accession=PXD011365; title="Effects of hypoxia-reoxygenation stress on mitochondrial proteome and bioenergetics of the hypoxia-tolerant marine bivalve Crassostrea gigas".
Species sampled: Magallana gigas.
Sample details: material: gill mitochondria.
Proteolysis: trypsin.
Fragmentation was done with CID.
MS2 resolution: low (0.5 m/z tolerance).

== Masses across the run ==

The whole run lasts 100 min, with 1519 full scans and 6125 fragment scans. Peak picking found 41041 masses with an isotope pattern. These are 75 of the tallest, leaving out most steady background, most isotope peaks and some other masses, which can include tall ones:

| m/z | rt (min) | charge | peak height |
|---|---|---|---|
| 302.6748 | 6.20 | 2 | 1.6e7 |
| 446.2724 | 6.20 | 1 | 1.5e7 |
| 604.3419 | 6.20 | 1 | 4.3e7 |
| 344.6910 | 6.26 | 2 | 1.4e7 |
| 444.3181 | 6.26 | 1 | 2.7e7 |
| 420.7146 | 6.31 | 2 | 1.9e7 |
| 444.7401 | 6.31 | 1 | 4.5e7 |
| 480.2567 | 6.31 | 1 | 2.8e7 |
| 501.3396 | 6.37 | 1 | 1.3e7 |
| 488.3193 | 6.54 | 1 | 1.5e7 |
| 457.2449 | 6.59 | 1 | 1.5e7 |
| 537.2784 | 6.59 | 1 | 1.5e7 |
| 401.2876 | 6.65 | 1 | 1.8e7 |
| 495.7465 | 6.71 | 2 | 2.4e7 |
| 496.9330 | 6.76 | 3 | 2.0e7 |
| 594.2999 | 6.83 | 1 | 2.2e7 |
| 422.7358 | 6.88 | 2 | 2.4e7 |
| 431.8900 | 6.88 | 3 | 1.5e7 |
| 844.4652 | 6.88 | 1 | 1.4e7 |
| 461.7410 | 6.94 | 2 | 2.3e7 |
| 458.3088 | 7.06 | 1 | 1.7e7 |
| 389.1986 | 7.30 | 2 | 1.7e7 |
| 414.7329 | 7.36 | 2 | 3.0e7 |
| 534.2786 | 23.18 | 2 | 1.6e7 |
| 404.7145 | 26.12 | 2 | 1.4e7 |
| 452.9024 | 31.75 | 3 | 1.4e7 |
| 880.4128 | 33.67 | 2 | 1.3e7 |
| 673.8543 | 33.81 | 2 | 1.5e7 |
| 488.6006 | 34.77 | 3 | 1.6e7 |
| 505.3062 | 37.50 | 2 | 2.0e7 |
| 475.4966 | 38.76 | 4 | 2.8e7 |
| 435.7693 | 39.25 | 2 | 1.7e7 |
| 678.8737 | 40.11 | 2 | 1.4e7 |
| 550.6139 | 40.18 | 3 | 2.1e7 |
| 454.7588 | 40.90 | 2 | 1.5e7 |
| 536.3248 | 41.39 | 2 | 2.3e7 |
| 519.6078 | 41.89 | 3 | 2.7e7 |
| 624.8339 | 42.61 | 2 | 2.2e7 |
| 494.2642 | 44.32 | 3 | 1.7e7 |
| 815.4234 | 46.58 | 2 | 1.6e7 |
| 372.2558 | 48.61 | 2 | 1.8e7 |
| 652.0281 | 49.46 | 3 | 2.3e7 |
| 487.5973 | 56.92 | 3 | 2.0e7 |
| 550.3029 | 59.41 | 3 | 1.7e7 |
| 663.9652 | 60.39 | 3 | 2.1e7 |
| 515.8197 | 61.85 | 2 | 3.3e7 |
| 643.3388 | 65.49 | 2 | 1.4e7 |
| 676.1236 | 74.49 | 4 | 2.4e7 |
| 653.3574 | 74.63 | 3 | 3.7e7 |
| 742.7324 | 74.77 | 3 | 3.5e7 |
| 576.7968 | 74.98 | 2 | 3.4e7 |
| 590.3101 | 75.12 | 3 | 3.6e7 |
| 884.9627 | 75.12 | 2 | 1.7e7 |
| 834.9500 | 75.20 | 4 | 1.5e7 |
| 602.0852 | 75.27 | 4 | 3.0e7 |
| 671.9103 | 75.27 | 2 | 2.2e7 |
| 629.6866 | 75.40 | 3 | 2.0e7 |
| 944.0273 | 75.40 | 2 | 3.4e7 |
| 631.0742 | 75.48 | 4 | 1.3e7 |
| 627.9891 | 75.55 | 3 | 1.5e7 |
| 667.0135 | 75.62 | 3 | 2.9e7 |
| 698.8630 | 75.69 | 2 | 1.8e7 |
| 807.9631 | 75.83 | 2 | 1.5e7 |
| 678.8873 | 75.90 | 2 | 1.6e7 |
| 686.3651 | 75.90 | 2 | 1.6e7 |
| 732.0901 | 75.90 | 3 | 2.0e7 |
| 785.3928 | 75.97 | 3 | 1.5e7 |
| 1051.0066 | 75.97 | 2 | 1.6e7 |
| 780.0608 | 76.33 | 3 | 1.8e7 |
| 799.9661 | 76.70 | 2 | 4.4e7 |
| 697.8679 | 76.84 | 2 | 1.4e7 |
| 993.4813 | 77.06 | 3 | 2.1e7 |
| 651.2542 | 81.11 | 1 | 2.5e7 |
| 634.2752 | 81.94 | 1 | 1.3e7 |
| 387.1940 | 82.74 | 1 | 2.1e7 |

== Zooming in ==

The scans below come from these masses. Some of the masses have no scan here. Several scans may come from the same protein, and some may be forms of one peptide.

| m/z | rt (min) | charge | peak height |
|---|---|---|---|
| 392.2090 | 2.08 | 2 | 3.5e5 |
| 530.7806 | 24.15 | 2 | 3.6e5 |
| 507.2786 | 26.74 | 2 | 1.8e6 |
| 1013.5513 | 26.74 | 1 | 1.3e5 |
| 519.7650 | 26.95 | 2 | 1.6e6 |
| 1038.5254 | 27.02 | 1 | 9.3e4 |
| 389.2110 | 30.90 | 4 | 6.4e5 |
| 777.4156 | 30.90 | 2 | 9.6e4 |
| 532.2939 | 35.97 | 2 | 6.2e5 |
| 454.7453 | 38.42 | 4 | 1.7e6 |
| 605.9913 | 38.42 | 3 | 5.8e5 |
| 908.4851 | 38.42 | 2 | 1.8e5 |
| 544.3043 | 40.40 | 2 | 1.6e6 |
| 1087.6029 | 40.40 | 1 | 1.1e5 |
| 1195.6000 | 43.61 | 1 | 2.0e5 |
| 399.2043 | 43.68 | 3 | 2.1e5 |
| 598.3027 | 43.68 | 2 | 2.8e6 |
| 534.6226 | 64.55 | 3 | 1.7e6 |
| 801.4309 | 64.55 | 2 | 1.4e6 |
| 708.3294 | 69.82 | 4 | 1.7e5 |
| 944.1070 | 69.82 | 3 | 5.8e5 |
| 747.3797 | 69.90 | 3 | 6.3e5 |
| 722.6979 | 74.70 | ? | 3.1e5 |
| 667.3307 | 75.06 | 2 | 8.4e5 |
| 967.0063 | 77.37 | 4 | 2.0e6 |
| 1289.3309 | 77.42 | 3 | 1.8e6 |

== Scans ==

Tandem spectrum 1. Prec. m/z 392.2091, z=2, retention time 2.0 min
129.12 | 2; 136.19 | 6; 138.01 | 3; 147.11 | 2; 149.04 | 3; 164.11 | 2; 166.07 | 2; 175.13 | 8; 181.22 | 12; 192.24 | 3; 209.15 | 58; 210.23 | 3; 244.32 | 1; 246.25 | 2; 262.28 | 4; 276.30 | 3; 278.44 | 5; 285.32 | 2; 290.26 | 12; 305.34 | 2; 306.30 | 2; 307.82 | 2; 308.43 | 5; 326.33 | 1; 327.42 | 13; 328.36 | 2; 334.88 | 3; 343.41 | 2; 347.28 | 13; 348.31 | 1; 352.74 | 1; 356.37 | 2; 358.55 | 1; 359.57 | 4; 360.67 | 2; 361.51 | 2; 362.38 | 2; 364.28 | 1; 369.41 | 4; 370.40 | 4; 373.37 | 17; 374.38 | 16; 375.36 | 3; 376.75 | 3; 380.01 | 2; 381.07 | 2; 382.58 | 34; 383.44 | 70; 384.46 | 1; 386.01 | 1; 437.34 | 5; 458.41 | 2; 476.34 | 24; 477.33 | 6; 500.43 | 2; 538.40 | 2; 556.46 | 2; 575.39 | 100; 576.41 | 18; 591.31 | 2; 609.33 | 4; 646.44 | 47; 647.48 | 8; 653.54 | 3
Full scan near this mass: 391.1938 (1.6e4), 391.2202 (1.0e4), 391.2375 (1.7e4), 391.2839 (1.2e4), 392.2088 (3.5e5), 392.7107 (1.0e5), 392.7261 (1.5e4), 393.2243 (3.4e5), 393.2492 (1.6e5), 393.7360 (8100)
Proposed sequence: HAVETAR
Estimated confidence: confident, 99%
Runners-up: none in contention
Source protein: Coiled-coil domain-containing protein 170 (A0A8W8I947, Magallana gigas)
What each peak is: y1 (175.13), a2 (181.22), b2 (209.15), b3-H2O (290.26), y3 (347.28), prec-H2O^2+ (383.44), b4 (437.34), y4 (476.34), y4 13C (477.33), b5 (538.40), y5 (575.39), y5 13C (576.41), b6 (609.33), y6 (646.44), y6 13C (647.48)

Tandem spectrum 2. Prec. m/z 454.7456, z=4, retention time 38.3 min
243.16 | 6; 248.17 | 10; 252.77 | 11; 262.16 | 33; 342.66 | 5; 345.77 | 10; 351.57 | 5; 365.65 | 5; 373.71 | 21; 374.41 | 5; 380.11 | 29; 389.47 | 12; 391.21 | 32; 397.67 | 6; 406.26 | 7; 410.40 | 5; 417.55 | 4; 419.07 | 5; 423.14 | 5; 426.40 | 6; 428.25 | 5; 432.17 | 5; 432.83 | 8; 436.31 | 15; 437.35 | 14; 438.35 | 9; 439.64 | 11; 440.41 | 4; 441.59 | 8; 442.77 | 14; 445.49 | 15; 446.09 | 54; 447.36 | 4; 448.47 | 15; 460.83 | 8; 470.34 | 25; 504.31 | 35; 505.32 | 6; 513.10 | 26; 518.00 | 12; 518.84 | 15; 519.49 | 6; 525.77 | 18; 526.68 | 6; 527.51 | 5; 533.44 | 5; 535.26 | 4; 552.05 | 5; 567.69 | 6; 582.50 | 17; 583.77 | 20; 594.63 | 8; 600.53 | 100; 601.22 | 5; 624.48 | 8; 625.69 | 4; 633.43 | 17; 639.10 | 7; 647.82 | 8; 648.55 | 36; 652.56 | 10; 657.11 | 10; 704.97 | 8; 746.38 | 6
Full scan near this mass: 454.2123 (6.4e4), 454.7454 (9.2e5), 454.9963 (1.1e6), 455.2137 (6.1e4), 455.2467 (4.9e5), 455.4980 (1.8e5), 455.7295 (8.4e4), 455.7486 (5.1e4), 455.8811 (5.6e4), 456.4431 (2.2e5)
Proposed sequence: QIRDSNDKILELESR
Estimated confidence: confident, 99%
Runners-up: none in contention
Source protein: Coiled-coil domain-containing protein 170 (A0A8W8I947, Magallana gigas)
What each peak is: y4^2+ (252.77), y2 (262.16), y6^2+ (373.71), y3 (391.21), y4 (504.31), y4 13C (505.32), y5 (633.43), b11-H2O^2+ (647.82), y11^2+ (652.56), b11^2+ (657.11), y6 (746.38)

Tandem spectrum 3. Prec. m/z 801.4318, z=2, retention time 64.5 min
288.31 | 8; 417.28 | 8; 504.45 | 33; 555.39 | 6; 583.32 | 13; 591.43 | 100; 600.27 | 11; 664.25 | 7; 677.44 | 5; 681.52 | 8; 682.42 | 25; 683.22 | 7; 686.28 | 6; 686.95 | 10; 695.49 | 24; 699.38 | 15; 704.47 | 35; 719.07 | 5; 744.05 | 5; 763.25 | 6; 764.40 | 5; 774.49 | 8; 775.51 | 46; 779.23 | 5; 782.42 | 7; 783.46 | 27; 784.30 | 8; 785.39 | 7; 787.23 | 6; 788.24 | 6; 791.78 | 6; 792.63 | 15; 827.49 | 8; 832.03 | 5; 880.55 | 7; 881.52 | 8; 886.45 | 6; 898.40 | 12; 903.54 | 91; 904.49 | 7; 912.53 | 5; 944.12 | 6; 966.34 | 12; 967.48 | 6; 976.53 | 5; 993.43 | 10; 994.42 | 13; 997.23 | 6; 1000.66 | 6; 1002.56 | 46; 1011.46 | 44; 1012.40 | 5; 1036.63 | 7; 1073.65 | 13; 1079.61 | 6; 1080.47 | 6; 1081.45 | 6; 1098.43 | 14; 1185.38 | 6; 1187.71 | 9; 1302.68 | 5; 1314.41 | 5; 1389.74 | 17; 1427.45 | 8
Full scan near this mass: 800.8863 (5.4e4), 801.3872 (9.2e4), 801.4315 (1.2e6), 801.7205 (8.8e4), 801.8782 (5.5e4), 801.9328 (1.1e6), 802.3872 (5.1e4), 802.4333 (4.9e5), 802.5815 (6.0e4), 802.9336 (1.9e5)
Proposed sequence: LVSDNAVQALSSELR
Estimated confidence: confident, 99%
Runners-up: none in contention
Source protein: Coiled-coil domain-containing protein 170 (A0A8W8I947, Magallana gigas)
What each peak is: y2 (288.31), y3 (417.28), y4 (504.45), b6-NH3 (583.32), y5 (591.43), b6 (600.27), b7-H2O (681.52), b7-NH3 (682.42), y13^2+ (695.49), b7 (699.38), y6 (704.47), y7 (775.51), prec-H2O^2+ (792.63), b8 (827.49), b9-H2O (880.55), b9-NH3 (881.52), y8-NH3 (886.45), b9 (898.40), y8 (903.54), y8 13C (904.49), b10-H2O (993.43), y9 (1002.56), b10 (1011.46), b10 13C (1012.40), y10 (1073.65), y11 (1187.71), y12 (1302.68), y13 (1389.74)

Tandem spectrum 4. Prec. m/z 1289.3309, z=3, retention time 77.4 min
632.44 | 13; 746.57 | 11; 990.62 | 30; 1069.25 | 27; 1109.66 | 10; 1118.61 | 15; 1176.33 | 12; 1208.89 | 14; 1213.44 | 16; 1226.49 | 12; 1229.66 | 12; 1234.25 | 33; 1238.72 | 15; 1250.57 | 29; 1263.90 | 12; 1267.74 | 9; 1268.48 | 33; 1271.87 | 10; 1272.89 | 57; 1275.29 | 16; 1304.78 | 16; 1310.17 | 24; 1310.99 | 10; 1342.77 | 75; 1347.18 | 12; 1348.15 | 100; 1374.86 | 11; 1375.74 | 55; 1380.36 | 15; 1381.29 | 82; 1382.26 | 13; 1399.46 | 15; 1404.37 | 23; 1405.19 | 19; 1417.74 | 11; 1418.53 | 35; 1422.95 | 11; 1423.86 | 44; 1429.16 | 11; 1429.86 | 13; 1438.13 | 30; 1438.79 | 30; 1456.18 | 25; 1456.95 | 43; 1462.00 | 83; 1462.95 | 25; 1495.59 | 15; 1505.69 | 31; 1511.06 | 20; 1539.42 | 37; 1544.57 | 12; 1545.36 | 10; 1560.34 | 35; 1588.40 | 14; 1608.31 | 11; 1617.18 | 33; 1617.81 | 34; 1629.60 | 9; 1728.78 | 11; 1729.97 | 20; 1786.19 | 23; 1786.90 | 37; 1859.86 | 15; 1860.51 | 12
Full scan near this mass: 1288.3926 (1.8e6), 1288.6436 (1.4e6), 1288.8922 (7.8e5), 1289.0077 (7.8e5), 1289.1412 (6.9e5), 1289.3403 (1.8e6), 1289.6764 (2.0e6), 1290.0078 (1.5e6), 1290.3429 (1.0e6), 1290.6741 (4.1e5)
Proposed sequence: TN(+0.98)IPFLLNVLQHDQFLSGVVDTYFIDENPQLFK
Estimated confidence: unlikely, 30%
Runners-up: TNIPFLLN(+0.98)VLQHDQFLSGVVDTYFIDENPQLFK, unlikely, 20%; TNIPFLLNVLQHDQFLSGVVDTYFIDENPQLFK isolated at M+1, unlikely, 15%
Source protein: Pyruvate carboxylase (A0A8W8HSZ2, Magallana gigas), if the peptide is right
What each peak is (top candidate): y5 (632.44), y6 (746.57), y8 (990.62), b10-NH3 (1109.66), y10 (1250.57), b25-H2O^2+ (1429.86), b25^2+ (1438.79), b28^2+ (1617.81), y13 (1629.60), y14 (1728.78), b31^2+ (1786.90), b32^2+ (1860.51)

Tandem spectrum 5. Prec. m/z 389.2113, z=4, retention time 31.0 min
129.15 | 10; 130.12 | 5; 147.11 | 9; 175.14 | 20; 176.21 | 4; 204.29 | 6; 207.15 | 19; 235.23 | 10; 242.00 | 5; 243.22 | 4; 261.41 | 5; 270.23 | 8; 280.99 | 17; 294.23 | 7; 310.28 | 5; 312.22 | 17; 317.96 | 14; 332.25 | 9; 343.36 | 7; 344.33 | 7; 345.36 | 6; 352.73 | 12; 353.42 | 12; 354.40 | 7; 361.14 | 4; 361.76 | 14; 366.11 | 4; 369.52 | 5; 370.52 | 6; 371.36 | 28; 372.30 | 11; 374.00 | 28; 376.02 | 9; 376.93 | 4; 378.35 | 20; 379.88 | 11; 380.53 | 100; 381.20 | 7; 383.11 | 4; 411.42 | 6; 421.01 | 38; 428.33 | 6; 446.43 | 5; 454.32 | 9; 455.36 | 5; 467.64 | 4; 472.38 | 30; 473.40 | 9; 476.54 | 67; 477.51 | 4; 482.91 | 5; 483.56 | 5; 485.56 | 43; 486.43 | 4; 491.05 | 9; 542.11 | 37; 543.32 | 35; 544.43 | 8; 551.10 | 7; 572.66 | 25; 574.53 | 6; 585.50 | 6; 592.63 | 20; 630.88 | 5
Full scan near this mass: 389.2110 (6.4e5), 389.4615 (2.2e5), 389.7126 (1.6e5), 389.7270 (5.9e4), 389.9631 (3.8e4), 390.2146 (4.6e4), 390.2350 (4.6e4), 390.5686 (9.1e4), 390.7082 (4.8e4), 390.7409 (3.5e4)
Proposed sequence: RITTIEHEYVHR
Estimated confidence: confident, 99%
Runners-up: none in contention
Source protein: Coiled-coil domain-containing protein 170 (A0A8W8I947, Magallana gigas)
What each peak is: a1 (129.15), y1 (175.14), b2 (270.23), y6^3+ (280.99), y2 (312.22), y8^3+ (361.76), b3 (371.36), y3 (411.42), y6^2+ (421.01), b4-H2O (454.32), b4 (472.38), b4 13C (473.40), y7^2+ (485.56), b8^2+ (491.05), y8^2+ (542.11), b9^2+ (572.66), b5 (585.50), y9^2+ (592.63)

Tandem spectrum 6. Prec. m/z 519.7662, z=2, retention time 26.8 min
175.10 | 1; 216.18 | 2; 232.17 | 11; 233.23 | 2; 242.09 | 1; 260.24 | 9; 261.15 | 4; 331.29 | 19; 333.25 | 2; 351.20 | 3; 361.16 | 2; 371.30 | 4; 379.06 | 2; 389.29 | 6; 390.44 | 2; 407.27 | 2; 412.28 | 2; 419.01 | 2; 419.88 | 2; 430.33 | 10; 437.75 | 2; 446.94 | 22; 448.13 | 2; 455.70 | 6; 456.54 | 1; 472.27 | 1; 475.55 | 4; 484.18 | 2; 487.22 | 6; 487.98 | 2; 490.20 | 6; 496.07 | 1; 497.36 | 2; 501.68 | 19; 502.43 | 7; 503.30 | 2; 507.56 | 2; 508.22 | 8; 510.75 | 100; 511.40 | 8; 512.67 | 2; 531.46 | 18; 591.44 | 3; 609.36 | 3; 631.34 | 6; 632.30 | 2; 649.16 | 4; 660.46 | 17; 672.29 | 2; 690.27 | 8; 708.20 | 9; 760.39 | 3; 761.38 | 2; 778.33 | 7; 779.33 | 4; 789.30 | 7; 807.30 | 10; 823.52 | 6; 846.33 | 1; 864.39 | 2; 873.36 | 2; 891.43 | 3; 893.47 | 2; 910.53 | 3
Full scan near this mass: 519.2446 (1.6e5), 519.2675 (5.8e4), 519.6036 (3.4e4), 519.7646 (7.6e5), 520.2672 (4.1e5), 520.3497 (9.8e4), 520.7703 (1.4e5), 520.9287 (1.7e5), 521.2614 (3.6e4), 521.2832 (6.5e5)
Proposed sequence: AGSYETVVGR
Estimated confidence: confident, 99%
Runners-up: none in contention
Source protein: Coiled-coil domain-containing protein 170 (A0A8W8I947, Magallana gigas)
What each peak is: y2 (232.17), y3 (331.29), a4 (351.20), b4-H2O (361.16), b4 (379.06), y4 (430.33), y8-H2O^2+ (446.94), b5-H2O (490.20), b5 (508.22), prec-H2O^2+ (510.75), y5 (531.46), b6 (609.36), y6 (660.46), b7-H2O (690.27), b8 (807.30), y7 (823.52), y8 (910.53)

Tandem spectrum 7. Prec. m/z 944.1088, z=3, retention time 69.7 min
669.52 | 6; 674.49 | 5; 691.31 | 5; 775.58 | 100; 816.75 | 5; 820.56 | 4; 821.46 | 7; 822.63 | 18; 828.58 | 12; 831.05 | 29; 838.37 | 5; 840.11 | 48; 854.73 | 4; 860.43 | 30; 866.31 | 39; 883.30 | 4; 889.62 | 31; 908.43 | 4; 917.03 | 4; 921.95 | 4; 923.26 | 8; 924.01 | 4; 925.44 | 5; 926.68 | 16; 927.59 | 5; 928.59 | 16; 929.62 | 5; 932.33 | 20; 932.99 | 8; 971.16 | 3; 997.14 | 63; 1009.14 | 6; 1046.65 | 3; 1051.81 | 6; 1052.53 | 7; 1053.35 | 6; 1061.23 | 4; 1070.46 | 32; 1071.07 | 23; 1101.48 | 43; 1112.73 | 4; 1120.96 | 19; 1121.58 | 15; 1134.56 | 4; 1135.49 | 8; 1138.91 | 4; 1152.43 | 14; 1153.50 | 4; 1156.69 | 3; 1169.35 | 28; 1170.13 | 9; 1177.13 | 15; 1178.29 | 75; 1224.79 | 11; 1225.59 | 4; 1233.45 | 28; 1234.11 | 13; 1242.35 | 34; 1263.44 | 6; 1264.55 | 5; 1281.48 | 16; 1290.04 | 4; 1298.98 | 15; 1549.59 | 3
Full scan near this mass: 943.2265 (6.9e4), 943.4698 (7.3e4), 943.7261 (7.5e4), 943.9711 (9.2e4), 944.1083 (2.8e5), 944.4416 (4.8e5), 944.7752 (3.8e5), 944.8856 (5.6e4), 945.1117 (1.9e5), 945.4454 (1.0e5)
Proposed sequence: SFIQNTFSQVEPDDYNHALNEFSK
Estimated confidence: confident, 99%
Runners-up: none in contention
Source protein: BRO1 domain-containing protein (A0A8W8NPV7, Magallana gigas)
What each peak is: b6 (691.31), y13^2+ (775.58), b7-NH3 (821.46), y21^3+ (828.58), y14-H2O^2+ (831.05), b7 (838.37), y14^2+ (840.11), y22^3+ (866.31), y15^2+ (889.62), b8-NH3 (908.43), b8 (925.44), y8-NH3 (928.59), y8-NH3 13C (929.62), y17^2+ (997.14), y18^2+ (1070.46), y19^2+ (1120.96), b10-H2O (1134.56), b10-NH3 (1135.49), y20^2+ (1178.29), y21^2+ (1242.35), b11 (1281.48), y22^2+ or b22^2+ (1298.98), y13 (1549.59)

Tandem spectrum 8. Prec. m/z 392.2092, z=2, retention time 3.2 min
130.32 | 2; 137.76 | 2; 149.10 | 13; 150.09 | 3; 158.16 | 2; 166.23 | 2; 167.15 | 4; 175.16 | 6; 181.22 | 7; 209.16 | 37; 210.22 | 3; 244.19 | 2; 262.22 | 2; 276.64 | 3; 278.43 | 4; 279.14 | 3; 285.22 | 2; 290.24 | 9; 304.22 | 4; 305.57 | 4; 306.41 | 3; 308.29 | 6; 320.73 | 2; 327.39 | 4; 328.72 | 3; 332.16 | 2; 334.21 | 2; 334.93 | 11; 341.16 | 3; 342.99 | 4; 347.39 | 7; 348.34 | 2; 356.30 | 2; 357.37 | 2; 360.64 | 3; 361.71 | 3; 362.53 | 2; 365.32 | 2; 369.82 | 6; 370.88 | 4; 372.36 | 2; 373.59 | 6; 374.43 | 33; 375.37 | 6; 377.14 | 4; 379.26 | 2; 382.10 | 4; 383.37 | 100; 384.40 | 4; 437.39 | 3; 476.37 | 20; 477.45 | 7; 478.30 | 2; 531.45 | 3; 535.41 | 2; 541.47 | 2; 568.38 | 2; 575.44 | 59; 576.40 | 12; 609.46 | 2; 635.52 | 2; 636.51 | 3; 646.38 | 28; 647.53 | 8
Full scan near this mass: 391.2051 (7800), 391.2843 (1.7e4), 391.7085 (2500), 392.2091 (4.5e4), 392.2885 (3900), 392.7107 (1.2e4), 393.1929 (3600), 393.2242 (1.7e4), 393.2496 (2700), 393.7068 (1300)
Same precursor as scan 1. Shared peaks include scan 1's b2, b4, y1, y3, y4, y5 and y6.
Proposed sequence: HAVETAR
Estimated confidence: probable, 95%
Runners-up: none in contention
Source protein: Coiled-coil domain-containing protein 170 (A0A8W8I947, Magallana gigas)
What each peak is: y1 (175.16), a2 (181.22), b2 (209.16), b3-H2O (290.24), b3 (308.29), y3 (347.39), prec-H2O^2+ (383.37), b4 (437.39), y4 (476.37), y4 13C (477.45), y5 (575.44), y5 13C (576.40), y6 (646.38), y6 13C (647.53)

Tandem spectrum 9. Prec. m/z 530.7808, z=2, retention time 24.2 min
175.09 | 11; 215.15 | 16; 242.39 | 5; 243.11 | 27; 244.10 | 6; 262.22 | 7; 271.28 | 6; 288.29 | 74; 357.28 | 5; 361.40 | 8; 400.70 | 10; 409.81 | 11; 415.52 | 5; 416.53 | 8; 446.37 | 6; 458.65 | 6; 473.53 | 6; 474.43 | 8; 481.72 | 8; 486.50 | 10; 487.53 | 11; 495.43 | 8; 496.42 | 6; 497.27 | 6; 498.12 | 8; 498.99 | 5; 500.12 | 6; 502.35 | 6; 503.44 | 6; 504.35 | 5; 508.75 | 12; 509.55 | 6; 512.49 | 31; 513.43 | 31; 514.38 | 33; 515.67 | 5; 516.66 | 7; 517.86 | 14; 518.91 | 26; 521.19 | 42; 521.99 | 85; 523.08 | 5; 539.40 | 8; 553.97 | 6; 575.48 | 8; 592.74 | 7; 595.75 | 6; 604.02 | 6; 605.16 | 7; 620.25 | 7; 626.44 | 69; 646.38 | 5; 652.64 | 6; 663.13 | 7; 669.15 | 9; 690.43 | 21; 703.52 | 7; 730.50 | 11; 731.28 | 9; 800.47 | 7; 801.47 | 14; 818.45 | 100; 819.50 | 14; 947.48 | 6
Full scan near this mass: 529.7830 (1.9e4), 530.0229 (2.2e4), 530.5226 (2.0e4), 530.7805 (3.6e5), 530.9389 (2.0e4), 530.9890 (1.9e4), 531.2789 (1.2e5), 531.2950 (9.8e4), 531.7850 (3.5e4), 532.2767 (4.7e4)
Proposed sequence: LEQDTIVDK
Estimated confidence: confident, 99%
Runners-up: none in contention
Source protein: Coiled-coil domain-containing protein 170 (A0A8W8I947, Magallana gigas)
What each peak is: a2 (215.15), b2 (243.11), y2 (262.22), y5^2+ (288.29), y3 (361.40), y7^2+ (409.81), b4 (486.50), prec-H2O^2+ (521.99), y5 (575.48), y6 (690.43), y7-H2O (800.47), y7-NH3 (801.47), y7 (818.45), y7 13C (819.50), y8 (947.48)

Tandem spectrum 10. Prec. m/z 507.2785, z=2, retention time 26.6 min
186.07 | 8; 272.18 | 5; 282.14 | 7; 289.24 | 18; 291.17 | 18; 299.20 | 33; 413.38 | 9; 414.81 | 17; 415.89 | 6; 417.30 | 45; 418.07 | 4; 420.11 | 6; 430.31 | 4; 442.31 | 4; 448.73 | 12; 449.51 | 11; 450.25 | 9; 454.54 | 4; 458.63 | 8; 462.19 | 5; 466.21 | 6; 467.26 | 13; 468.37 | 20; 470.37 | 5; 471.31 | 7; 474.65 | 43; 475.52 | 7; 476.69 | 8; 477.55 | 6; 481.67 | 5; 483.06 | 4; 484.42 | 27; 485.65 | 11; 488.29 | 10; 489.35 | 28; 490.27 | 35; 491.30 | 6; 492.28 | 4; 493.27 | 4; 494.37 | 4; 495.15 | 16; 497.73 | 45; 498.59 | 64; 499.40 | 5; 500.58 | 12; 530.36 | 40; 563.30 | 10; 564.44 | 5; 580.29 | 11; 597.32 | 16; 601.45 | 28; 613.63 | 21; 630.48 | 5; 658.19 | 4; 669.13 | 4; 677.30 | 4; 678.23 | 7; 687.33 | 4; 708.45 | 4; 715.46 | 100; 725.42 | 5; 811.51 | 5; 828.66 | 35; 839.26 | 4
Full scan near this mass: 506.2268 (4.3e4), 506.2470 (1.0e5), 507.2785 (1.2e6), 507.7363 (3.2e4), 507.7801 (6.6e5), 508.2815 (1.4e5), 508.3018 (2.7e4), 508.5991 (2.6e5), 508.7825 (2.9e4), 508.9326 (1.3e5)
Proposed sequence: NALNAIQNR
Estimated confidence: confident, 99%
Runners-up: none in contention
Source protein: Coiled-coil domain-containing protein 170 (A0A8W8I947, Magallana gigas)
What each peak is: b2 (186.07), y2-NH3 (272.18), b3-NH3 (282.14), y2 (289.24), b3 (299.20), b4 (413.38), y7^2+ (414.81), y3 (417.30), y8^2+ (450.25), b5-H2O (466.21), b5-NH3 (467.26), b5 (484.42), prec-H2O^2+ (498.59), y4 (530.36), b6-NH3 (580.29), b6 (597.32), y5 (601.45), b7-NH3 (708.45), y6 (715.46), b7 (725.42), y7 (828.66)

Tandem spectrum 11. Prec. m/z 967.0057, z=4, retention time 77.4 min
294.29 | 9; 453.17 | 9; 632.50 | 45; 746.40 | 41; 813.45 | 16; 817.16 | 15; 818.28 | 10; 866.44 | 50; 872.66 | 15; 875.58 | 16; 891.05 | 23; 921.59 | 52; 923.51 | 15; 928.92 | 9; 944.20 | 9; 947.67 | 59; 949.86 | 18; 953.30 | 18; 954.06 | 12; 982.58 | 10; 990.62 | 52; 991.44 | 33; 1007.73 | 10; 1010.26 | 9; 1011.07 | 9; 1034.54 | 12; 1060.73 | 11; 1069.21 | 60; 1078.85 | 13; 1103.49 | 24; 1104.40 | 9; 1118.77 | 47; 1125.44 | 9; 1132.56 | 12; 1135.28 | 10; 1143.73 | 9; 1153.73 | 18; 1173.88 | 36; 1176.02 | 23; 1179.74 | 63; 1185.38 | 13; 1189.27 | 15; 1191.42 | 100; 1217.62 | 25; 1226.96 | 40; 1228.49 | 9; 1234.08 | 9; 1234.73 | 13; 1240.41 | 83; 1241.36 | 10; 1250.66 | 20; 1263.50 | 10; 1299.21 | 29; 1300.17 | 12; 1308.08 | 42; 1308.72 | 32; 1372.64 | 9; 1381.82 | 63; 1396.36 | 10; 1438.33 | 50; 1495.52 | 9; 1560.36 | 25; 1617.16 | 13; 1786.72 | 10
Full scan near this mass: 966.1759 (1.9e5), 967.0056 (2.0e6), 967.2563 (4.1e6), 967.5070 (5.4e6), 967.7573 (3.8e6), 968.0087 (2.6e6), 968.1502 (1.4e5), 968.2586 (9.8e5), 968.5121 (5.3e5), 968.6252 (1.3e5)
Proposed sequence: TNIPFLLNVLQHDQFLSGVVDTYFIDENPQLFK
Estimated confidence: confident, 99%
Runners-up: none in contention
Source protein: Pyruvate carboxylase (A0A8W8HSZ2, Magallana gigas)
What each peak is: y2 (294.29), y5 (632.50), y6 (746.40), y7 (875.58), b15^2+ (891.05), b16^2+ (947.67), y8 (990.62), y8 13C (991.44), b19^2+ (1069.21), y9 (1103.49), y9 13C (1104.40), b20^2+ (1118.77), b21^2+ (1176.02), y30^3+ (1179.74), y31^3+ or b22-H2O^2+ (1217.62), b22^2+ (1226.96), y10 (1250.66), b23-H2O^2+ (1299.21), b23^2+ (1308.08), b24-H2O^2+ or b12-H2O (1372.64), b24^2+ (1381.82), b25^2+ (1438.33), b27^2+ (1560.36), b31^2+ (1786.72)

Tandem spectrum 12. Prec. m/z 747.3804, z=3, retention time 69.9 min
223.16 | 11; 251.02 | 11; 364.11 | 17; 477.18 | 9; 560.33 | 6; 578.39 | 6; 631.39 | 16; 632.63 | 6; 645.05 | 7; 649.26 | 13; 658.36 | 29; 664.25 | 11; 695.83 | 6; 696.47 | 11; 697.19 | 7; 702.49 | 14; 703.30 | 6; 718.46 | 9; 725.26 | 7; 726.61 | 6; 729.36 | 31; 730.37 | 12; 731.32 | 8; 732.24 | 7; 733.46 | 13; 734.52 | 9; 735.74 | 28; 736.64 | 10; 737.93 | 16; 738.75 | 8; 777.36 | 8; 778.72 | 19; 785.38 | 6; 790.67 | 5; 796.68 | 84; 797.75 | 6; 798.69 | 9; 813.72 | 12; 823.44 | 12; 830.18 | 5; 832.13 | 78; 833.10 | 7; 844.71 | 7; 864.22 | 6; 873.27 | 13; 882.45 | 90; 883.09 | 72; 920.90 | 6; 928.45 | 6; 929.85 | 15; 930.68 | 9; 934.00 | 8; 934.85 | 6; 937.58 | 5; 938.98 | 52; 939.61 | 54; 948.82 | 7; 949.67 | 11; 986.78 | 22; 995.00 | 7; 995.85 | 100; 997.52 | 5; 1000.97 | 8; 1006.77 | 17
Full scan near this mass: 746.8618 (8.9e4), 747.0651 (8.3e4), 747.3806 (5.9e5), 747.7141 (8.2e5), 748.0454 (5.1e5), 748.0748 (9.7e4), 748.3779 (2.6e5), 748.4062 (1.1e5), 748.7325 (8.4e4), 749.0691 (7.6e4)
Proposed sequence: SYLLTASTDTGLNLYDHLSR
Estimated confidence: probable, 90%
Runners-up: none in contention
Source protein: Radial spoke head protein 4-like protein A (CGI_10022074, K1RSP5, Magallana gigas)
What each peak is: a2 (223.16), b2 (251.02), b3 (364.11), b4 (477.18), b5-H2O (560.33), b5 (578.39), b6-H2O (631.39), y11^2+ (645.05), b6 (649.26), y18^3+ (664.25), y12^2+ (702.49), b7-H2O or y19^3+ (718.46), y14^2+ (796.68), b15-H2O^2+ (798.69), y15^2+ (832.13), y16^2+ (882.45), y17^2+ (938.98), y18^2+ (995.85)

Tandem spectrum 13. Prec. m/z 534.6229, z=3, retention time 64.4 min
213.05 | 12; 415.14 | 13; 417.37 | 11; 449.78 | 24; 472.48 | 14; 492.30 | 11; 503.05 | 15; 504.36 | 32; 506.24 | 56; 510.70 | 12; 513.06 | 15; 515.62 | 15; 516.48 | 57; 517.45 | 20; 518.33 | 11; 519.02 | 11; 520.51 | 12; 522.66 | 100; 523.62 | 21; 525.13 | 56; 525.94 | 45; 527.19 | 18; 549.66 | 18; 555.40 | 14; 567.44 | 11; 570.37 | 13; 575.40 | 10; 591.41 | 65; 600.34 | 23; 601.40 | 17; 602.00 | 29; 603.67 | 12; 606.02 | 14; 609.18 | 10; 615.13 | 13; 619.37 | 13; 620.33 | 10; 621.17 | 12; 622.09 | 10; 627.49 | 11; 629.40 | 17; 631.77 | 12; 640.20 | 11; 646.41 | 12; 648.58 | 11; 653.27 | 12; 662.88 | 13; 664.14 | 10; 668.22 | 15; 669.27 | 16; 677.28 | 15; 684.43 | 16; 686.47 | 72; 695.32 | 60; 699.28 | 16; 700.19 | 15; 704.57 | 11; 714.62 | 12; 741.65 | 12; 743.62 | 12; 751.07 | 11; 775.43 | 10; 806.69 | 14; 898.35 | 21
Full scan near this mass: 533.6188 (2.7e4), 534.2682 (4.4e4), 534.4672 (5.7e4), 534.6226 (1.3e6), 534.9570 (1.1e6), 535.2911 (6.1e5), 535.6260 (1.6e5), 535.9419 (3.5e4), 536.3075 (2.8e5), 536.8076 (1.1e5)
The same neutral mass as scan 3, at another charge and at about the same time. Recurring here: that scan's b7, b9, y3, y4, y5, y6, y7 and y13^2+.
Proposed sequence: LVSDNAVQALSSELR
Estimated confidence: confident, 99%
Runners-up: none in contention
Source protein: Coiled-coil domain-containing protein 170 (A0A8W8I947, Magallana gigas)
What each peak is: b2 (213.05), b4 (415.14), y3 (417.37), b9^2+ (449.78), y4 (504.36), b10^2+ (506.24), y5 (591.41), b6 (600.34), y13-H2O^2+ or y6-H2O (686.47), y13^2+ (695.32), b7 (699.28), y6 (704.57), b14^2+ (714.62), y7 (775.43), b9 (898.35)

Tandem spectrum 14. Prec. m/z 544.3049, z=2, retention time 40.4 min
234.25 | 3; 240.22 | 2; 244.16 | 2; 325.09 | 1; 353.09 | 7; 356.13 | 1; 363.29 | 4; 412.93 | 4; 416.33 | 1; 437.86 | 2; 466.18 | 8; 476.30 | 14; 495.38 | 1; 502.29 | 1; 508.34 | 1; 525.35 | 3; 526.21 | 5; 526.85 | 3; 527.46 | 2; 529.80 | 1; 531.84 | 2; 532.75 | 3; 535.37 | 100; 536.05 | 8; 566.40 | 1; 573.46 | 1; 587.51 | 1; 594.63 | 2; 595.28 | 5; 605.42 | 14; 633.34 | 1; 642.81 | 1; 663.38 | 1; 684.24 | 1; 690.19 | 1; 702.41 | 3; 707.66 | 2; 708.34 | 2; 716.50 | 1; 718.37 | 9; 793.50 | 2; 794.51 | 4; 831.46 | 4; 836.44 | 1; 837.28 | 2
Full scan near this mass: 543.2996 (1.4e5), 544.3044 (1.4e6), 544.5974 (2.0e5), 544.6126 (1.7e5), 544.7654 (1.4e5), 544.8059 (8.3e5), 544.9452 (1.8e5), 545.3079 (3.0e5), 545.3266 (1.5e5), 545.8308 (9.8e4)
Proposed sequence: QQILELESK
Estimated confidence: confident, 99%
Runners-up: none in contention
Source protein: Coiled-coil domain-containing protein 170 (A0A8W8I947, Magallana gigas)
What each peak is: y2 (234.25), y3 (363.29), y4 (476.30), prec-H2O^2+ (535.37), b5-NH3 (595.28), y5 (605.42), y6 (718.37), y7 (831.46)

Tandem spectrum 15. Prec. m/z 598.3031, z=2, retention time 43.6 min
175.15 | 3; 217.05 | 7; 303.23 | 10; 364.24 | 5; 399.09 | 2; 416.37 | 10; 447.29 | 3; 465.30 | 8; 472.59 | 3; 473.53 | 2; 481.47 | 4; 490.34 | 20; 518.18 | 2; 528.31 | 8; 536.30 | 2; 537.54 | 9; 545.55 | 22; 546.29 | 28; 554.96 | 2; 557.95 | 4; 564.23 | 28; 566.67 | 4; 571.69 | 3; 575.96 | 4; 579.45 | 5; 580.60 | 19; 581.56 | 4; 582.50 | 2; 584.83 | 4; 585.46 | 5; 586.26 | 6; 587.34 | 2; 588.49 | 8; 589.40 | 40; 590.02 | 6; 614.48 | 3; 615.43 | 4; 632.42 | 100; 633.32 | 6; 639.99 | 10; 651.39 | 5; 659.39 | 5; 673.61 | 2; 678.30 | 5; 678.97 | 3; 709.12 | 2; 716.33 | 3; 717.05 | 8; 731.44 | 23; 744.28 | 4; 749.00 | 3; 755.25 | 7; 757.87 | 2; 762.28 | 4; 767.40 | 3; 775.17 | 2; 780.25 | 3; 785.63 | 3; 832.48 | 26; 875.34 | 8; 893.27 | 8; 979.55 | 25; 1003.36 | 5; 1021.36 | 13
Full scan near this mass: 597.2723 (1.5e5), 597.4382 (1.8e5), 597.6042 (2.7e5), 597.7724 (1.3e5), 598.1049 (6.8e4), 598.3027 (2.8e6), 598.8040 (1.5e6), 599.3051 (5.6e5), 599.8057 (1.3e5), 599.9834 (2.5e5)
Proposed sequence: SEFTVSELQR
Estimated confidence: confident, 99%
Runners-up: none in contention
Source protein: Coiled-coil domain-containing protein 170 (A0A8W8I947, Magallana gigas)
What each peak is: y1 (175.15), b2 (217.05), y2 (303.23), b3 (364.24), y3 (416.37), b4-H2O (447.29), b4 (465.30), y8^2+ (490.34), y4-NH3 (528.31), a5 (536.30), y4 (545.55), b5-H2O (546.29), b5 (564.23), prec-H2O^2+ (589.40), y5-H2O (614.48), y5-NH3 (615.43), y5 (632.42), b6 (651.39), y6 (731.44), b7-H2O (762.28), b7 (780.25), y7 (832.48), b8 (893.27), y8 (979.55), b9 (1021.36)

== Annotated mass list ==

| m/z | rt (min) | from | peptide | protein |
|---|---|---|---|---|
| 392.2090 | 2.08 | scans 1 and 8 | HAVETAR | Coiled-coil domain-containing protein 170 (A0A8W8I947) |
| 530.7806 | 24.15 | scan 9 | LEQDTIVDK | Coiled-coil domain-containing protein 170 (A0A8W8I947) |
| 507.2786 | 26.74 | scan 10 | NALNAIQNR | Coiled-coil domain-containing protein 170 (A0A8W8I947) |
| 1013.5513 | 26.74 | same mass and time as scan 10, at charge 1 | NALNAIQNR | Coiled-coil domain-containing protein 170 (A0A8W8I947) |
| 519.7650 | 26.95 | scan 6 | AGSYETVVGR | Coiled-coil domain-containing protein 170 (A0A8W8I947) |
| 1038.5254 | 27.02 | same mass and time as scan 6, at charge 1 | AGSYETVVGR | Coiled-coil domain-containing protein 170 (A0A8W8I947) |
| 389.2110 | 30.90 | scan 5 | RITTIEHEYVHR | Coiled-coil domain-containing protein 170 (A0A8W8I947) |
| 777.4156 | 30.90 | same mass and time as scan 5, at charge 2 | RITTIEHEYVHR | Coiled-coil domain-containing protein 170 (A0A8W8I947) |
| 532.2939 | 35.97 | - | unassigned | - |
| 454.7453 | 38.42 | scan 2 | QIRDSNDKILELESR | Coiled-coil domain-containing protein 170 (A0A8W8I947) |
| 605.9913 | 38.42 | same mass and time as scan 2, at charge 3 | QIRDSNDKILELESR | Coiled-coil domain-containing protein 170 (A0A8W8I947) |
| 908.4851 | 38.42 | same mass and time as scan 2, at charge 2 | QIRDSNDKILELESR | Coiled-coil domain-containing protein 170 (A0A8W8I947) |
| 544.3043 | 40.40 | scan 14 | QQILELESK | Coiled-coil domain-containing protein 170 (A0A8W8I947) |
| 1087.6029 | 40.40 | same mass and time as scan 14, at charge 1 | QQILELESK | Coiled-coil domain-containing protein 170 (A0A8W8I947) |
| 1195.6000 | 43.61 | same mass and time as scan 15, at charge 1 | SEFTVSELQR | Coiled-coil domain-containing protein 170 (A0A8W8I947) |
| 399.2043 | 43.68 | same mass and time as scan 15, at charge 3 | SEFTVSELQR | Coiled-coil domain-containing protein 170 (A0A8W8I947) |
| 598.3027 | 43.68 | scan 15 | SEFTVSELQR | Coiled-coil domain-containing protein 170 (A0A8W8I947) |
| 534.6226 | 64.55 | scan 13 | LVSDNAVQALSSELR | Coiled-coil domain-containing protein 170 (A0A8W8I947) |
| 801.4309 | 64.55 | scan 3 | LVSDNAVQALSSELR | Coiled-coil domain-containing protein 170 (A0A8W8I947) |
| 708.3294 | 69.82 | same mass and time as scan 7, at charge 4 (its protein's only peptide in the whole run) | SFIQNTFSQVEPDDYNHALNEFSK | BRO1 domain-containing protein (A0A8W8NPV7) (rests on one peptide) |
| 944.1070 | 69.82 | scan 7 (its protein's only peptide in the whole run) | SFIQNTFSQVEPDDYNHALNEFSK | BRO1 domain-containing protein (A0A8W8NPV7) (rests on one peptide) |
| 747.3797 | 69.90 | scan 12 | SYLLTASTDTGLNLYDHLSR | Radial spoke head protein 4-like protein A (K1RSP5) |
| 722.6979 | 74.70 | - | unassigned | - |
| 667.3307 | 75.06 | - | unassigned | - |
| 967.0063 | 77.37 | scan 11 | TNIPFLLNVLQHDQFLSGVVDTYFIDENPQLFK | Pyruvate carboxylase (A0A8W8HSZ2) |
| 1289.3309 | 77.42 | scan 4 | TN(+0.98)IPFLLNVLQHDQFLSGVVDTYFIDENPQLFK (only a guess) | Pyruvate carboxylase (A0A8W8HSZ2), if the peptide is right |

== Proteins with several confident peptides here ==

- Scans 1, 2, 3, 5, 6, 8, 9, 10, 13, 14 and 15: 9 peptides of Coiled-coil domain-containing protein 170 (A0A8W8I947, Magallana gigas). These scans cover residues 30-41, 124-130, 187-230, 536-544, 685-699 and 703-711 of its 821 residues.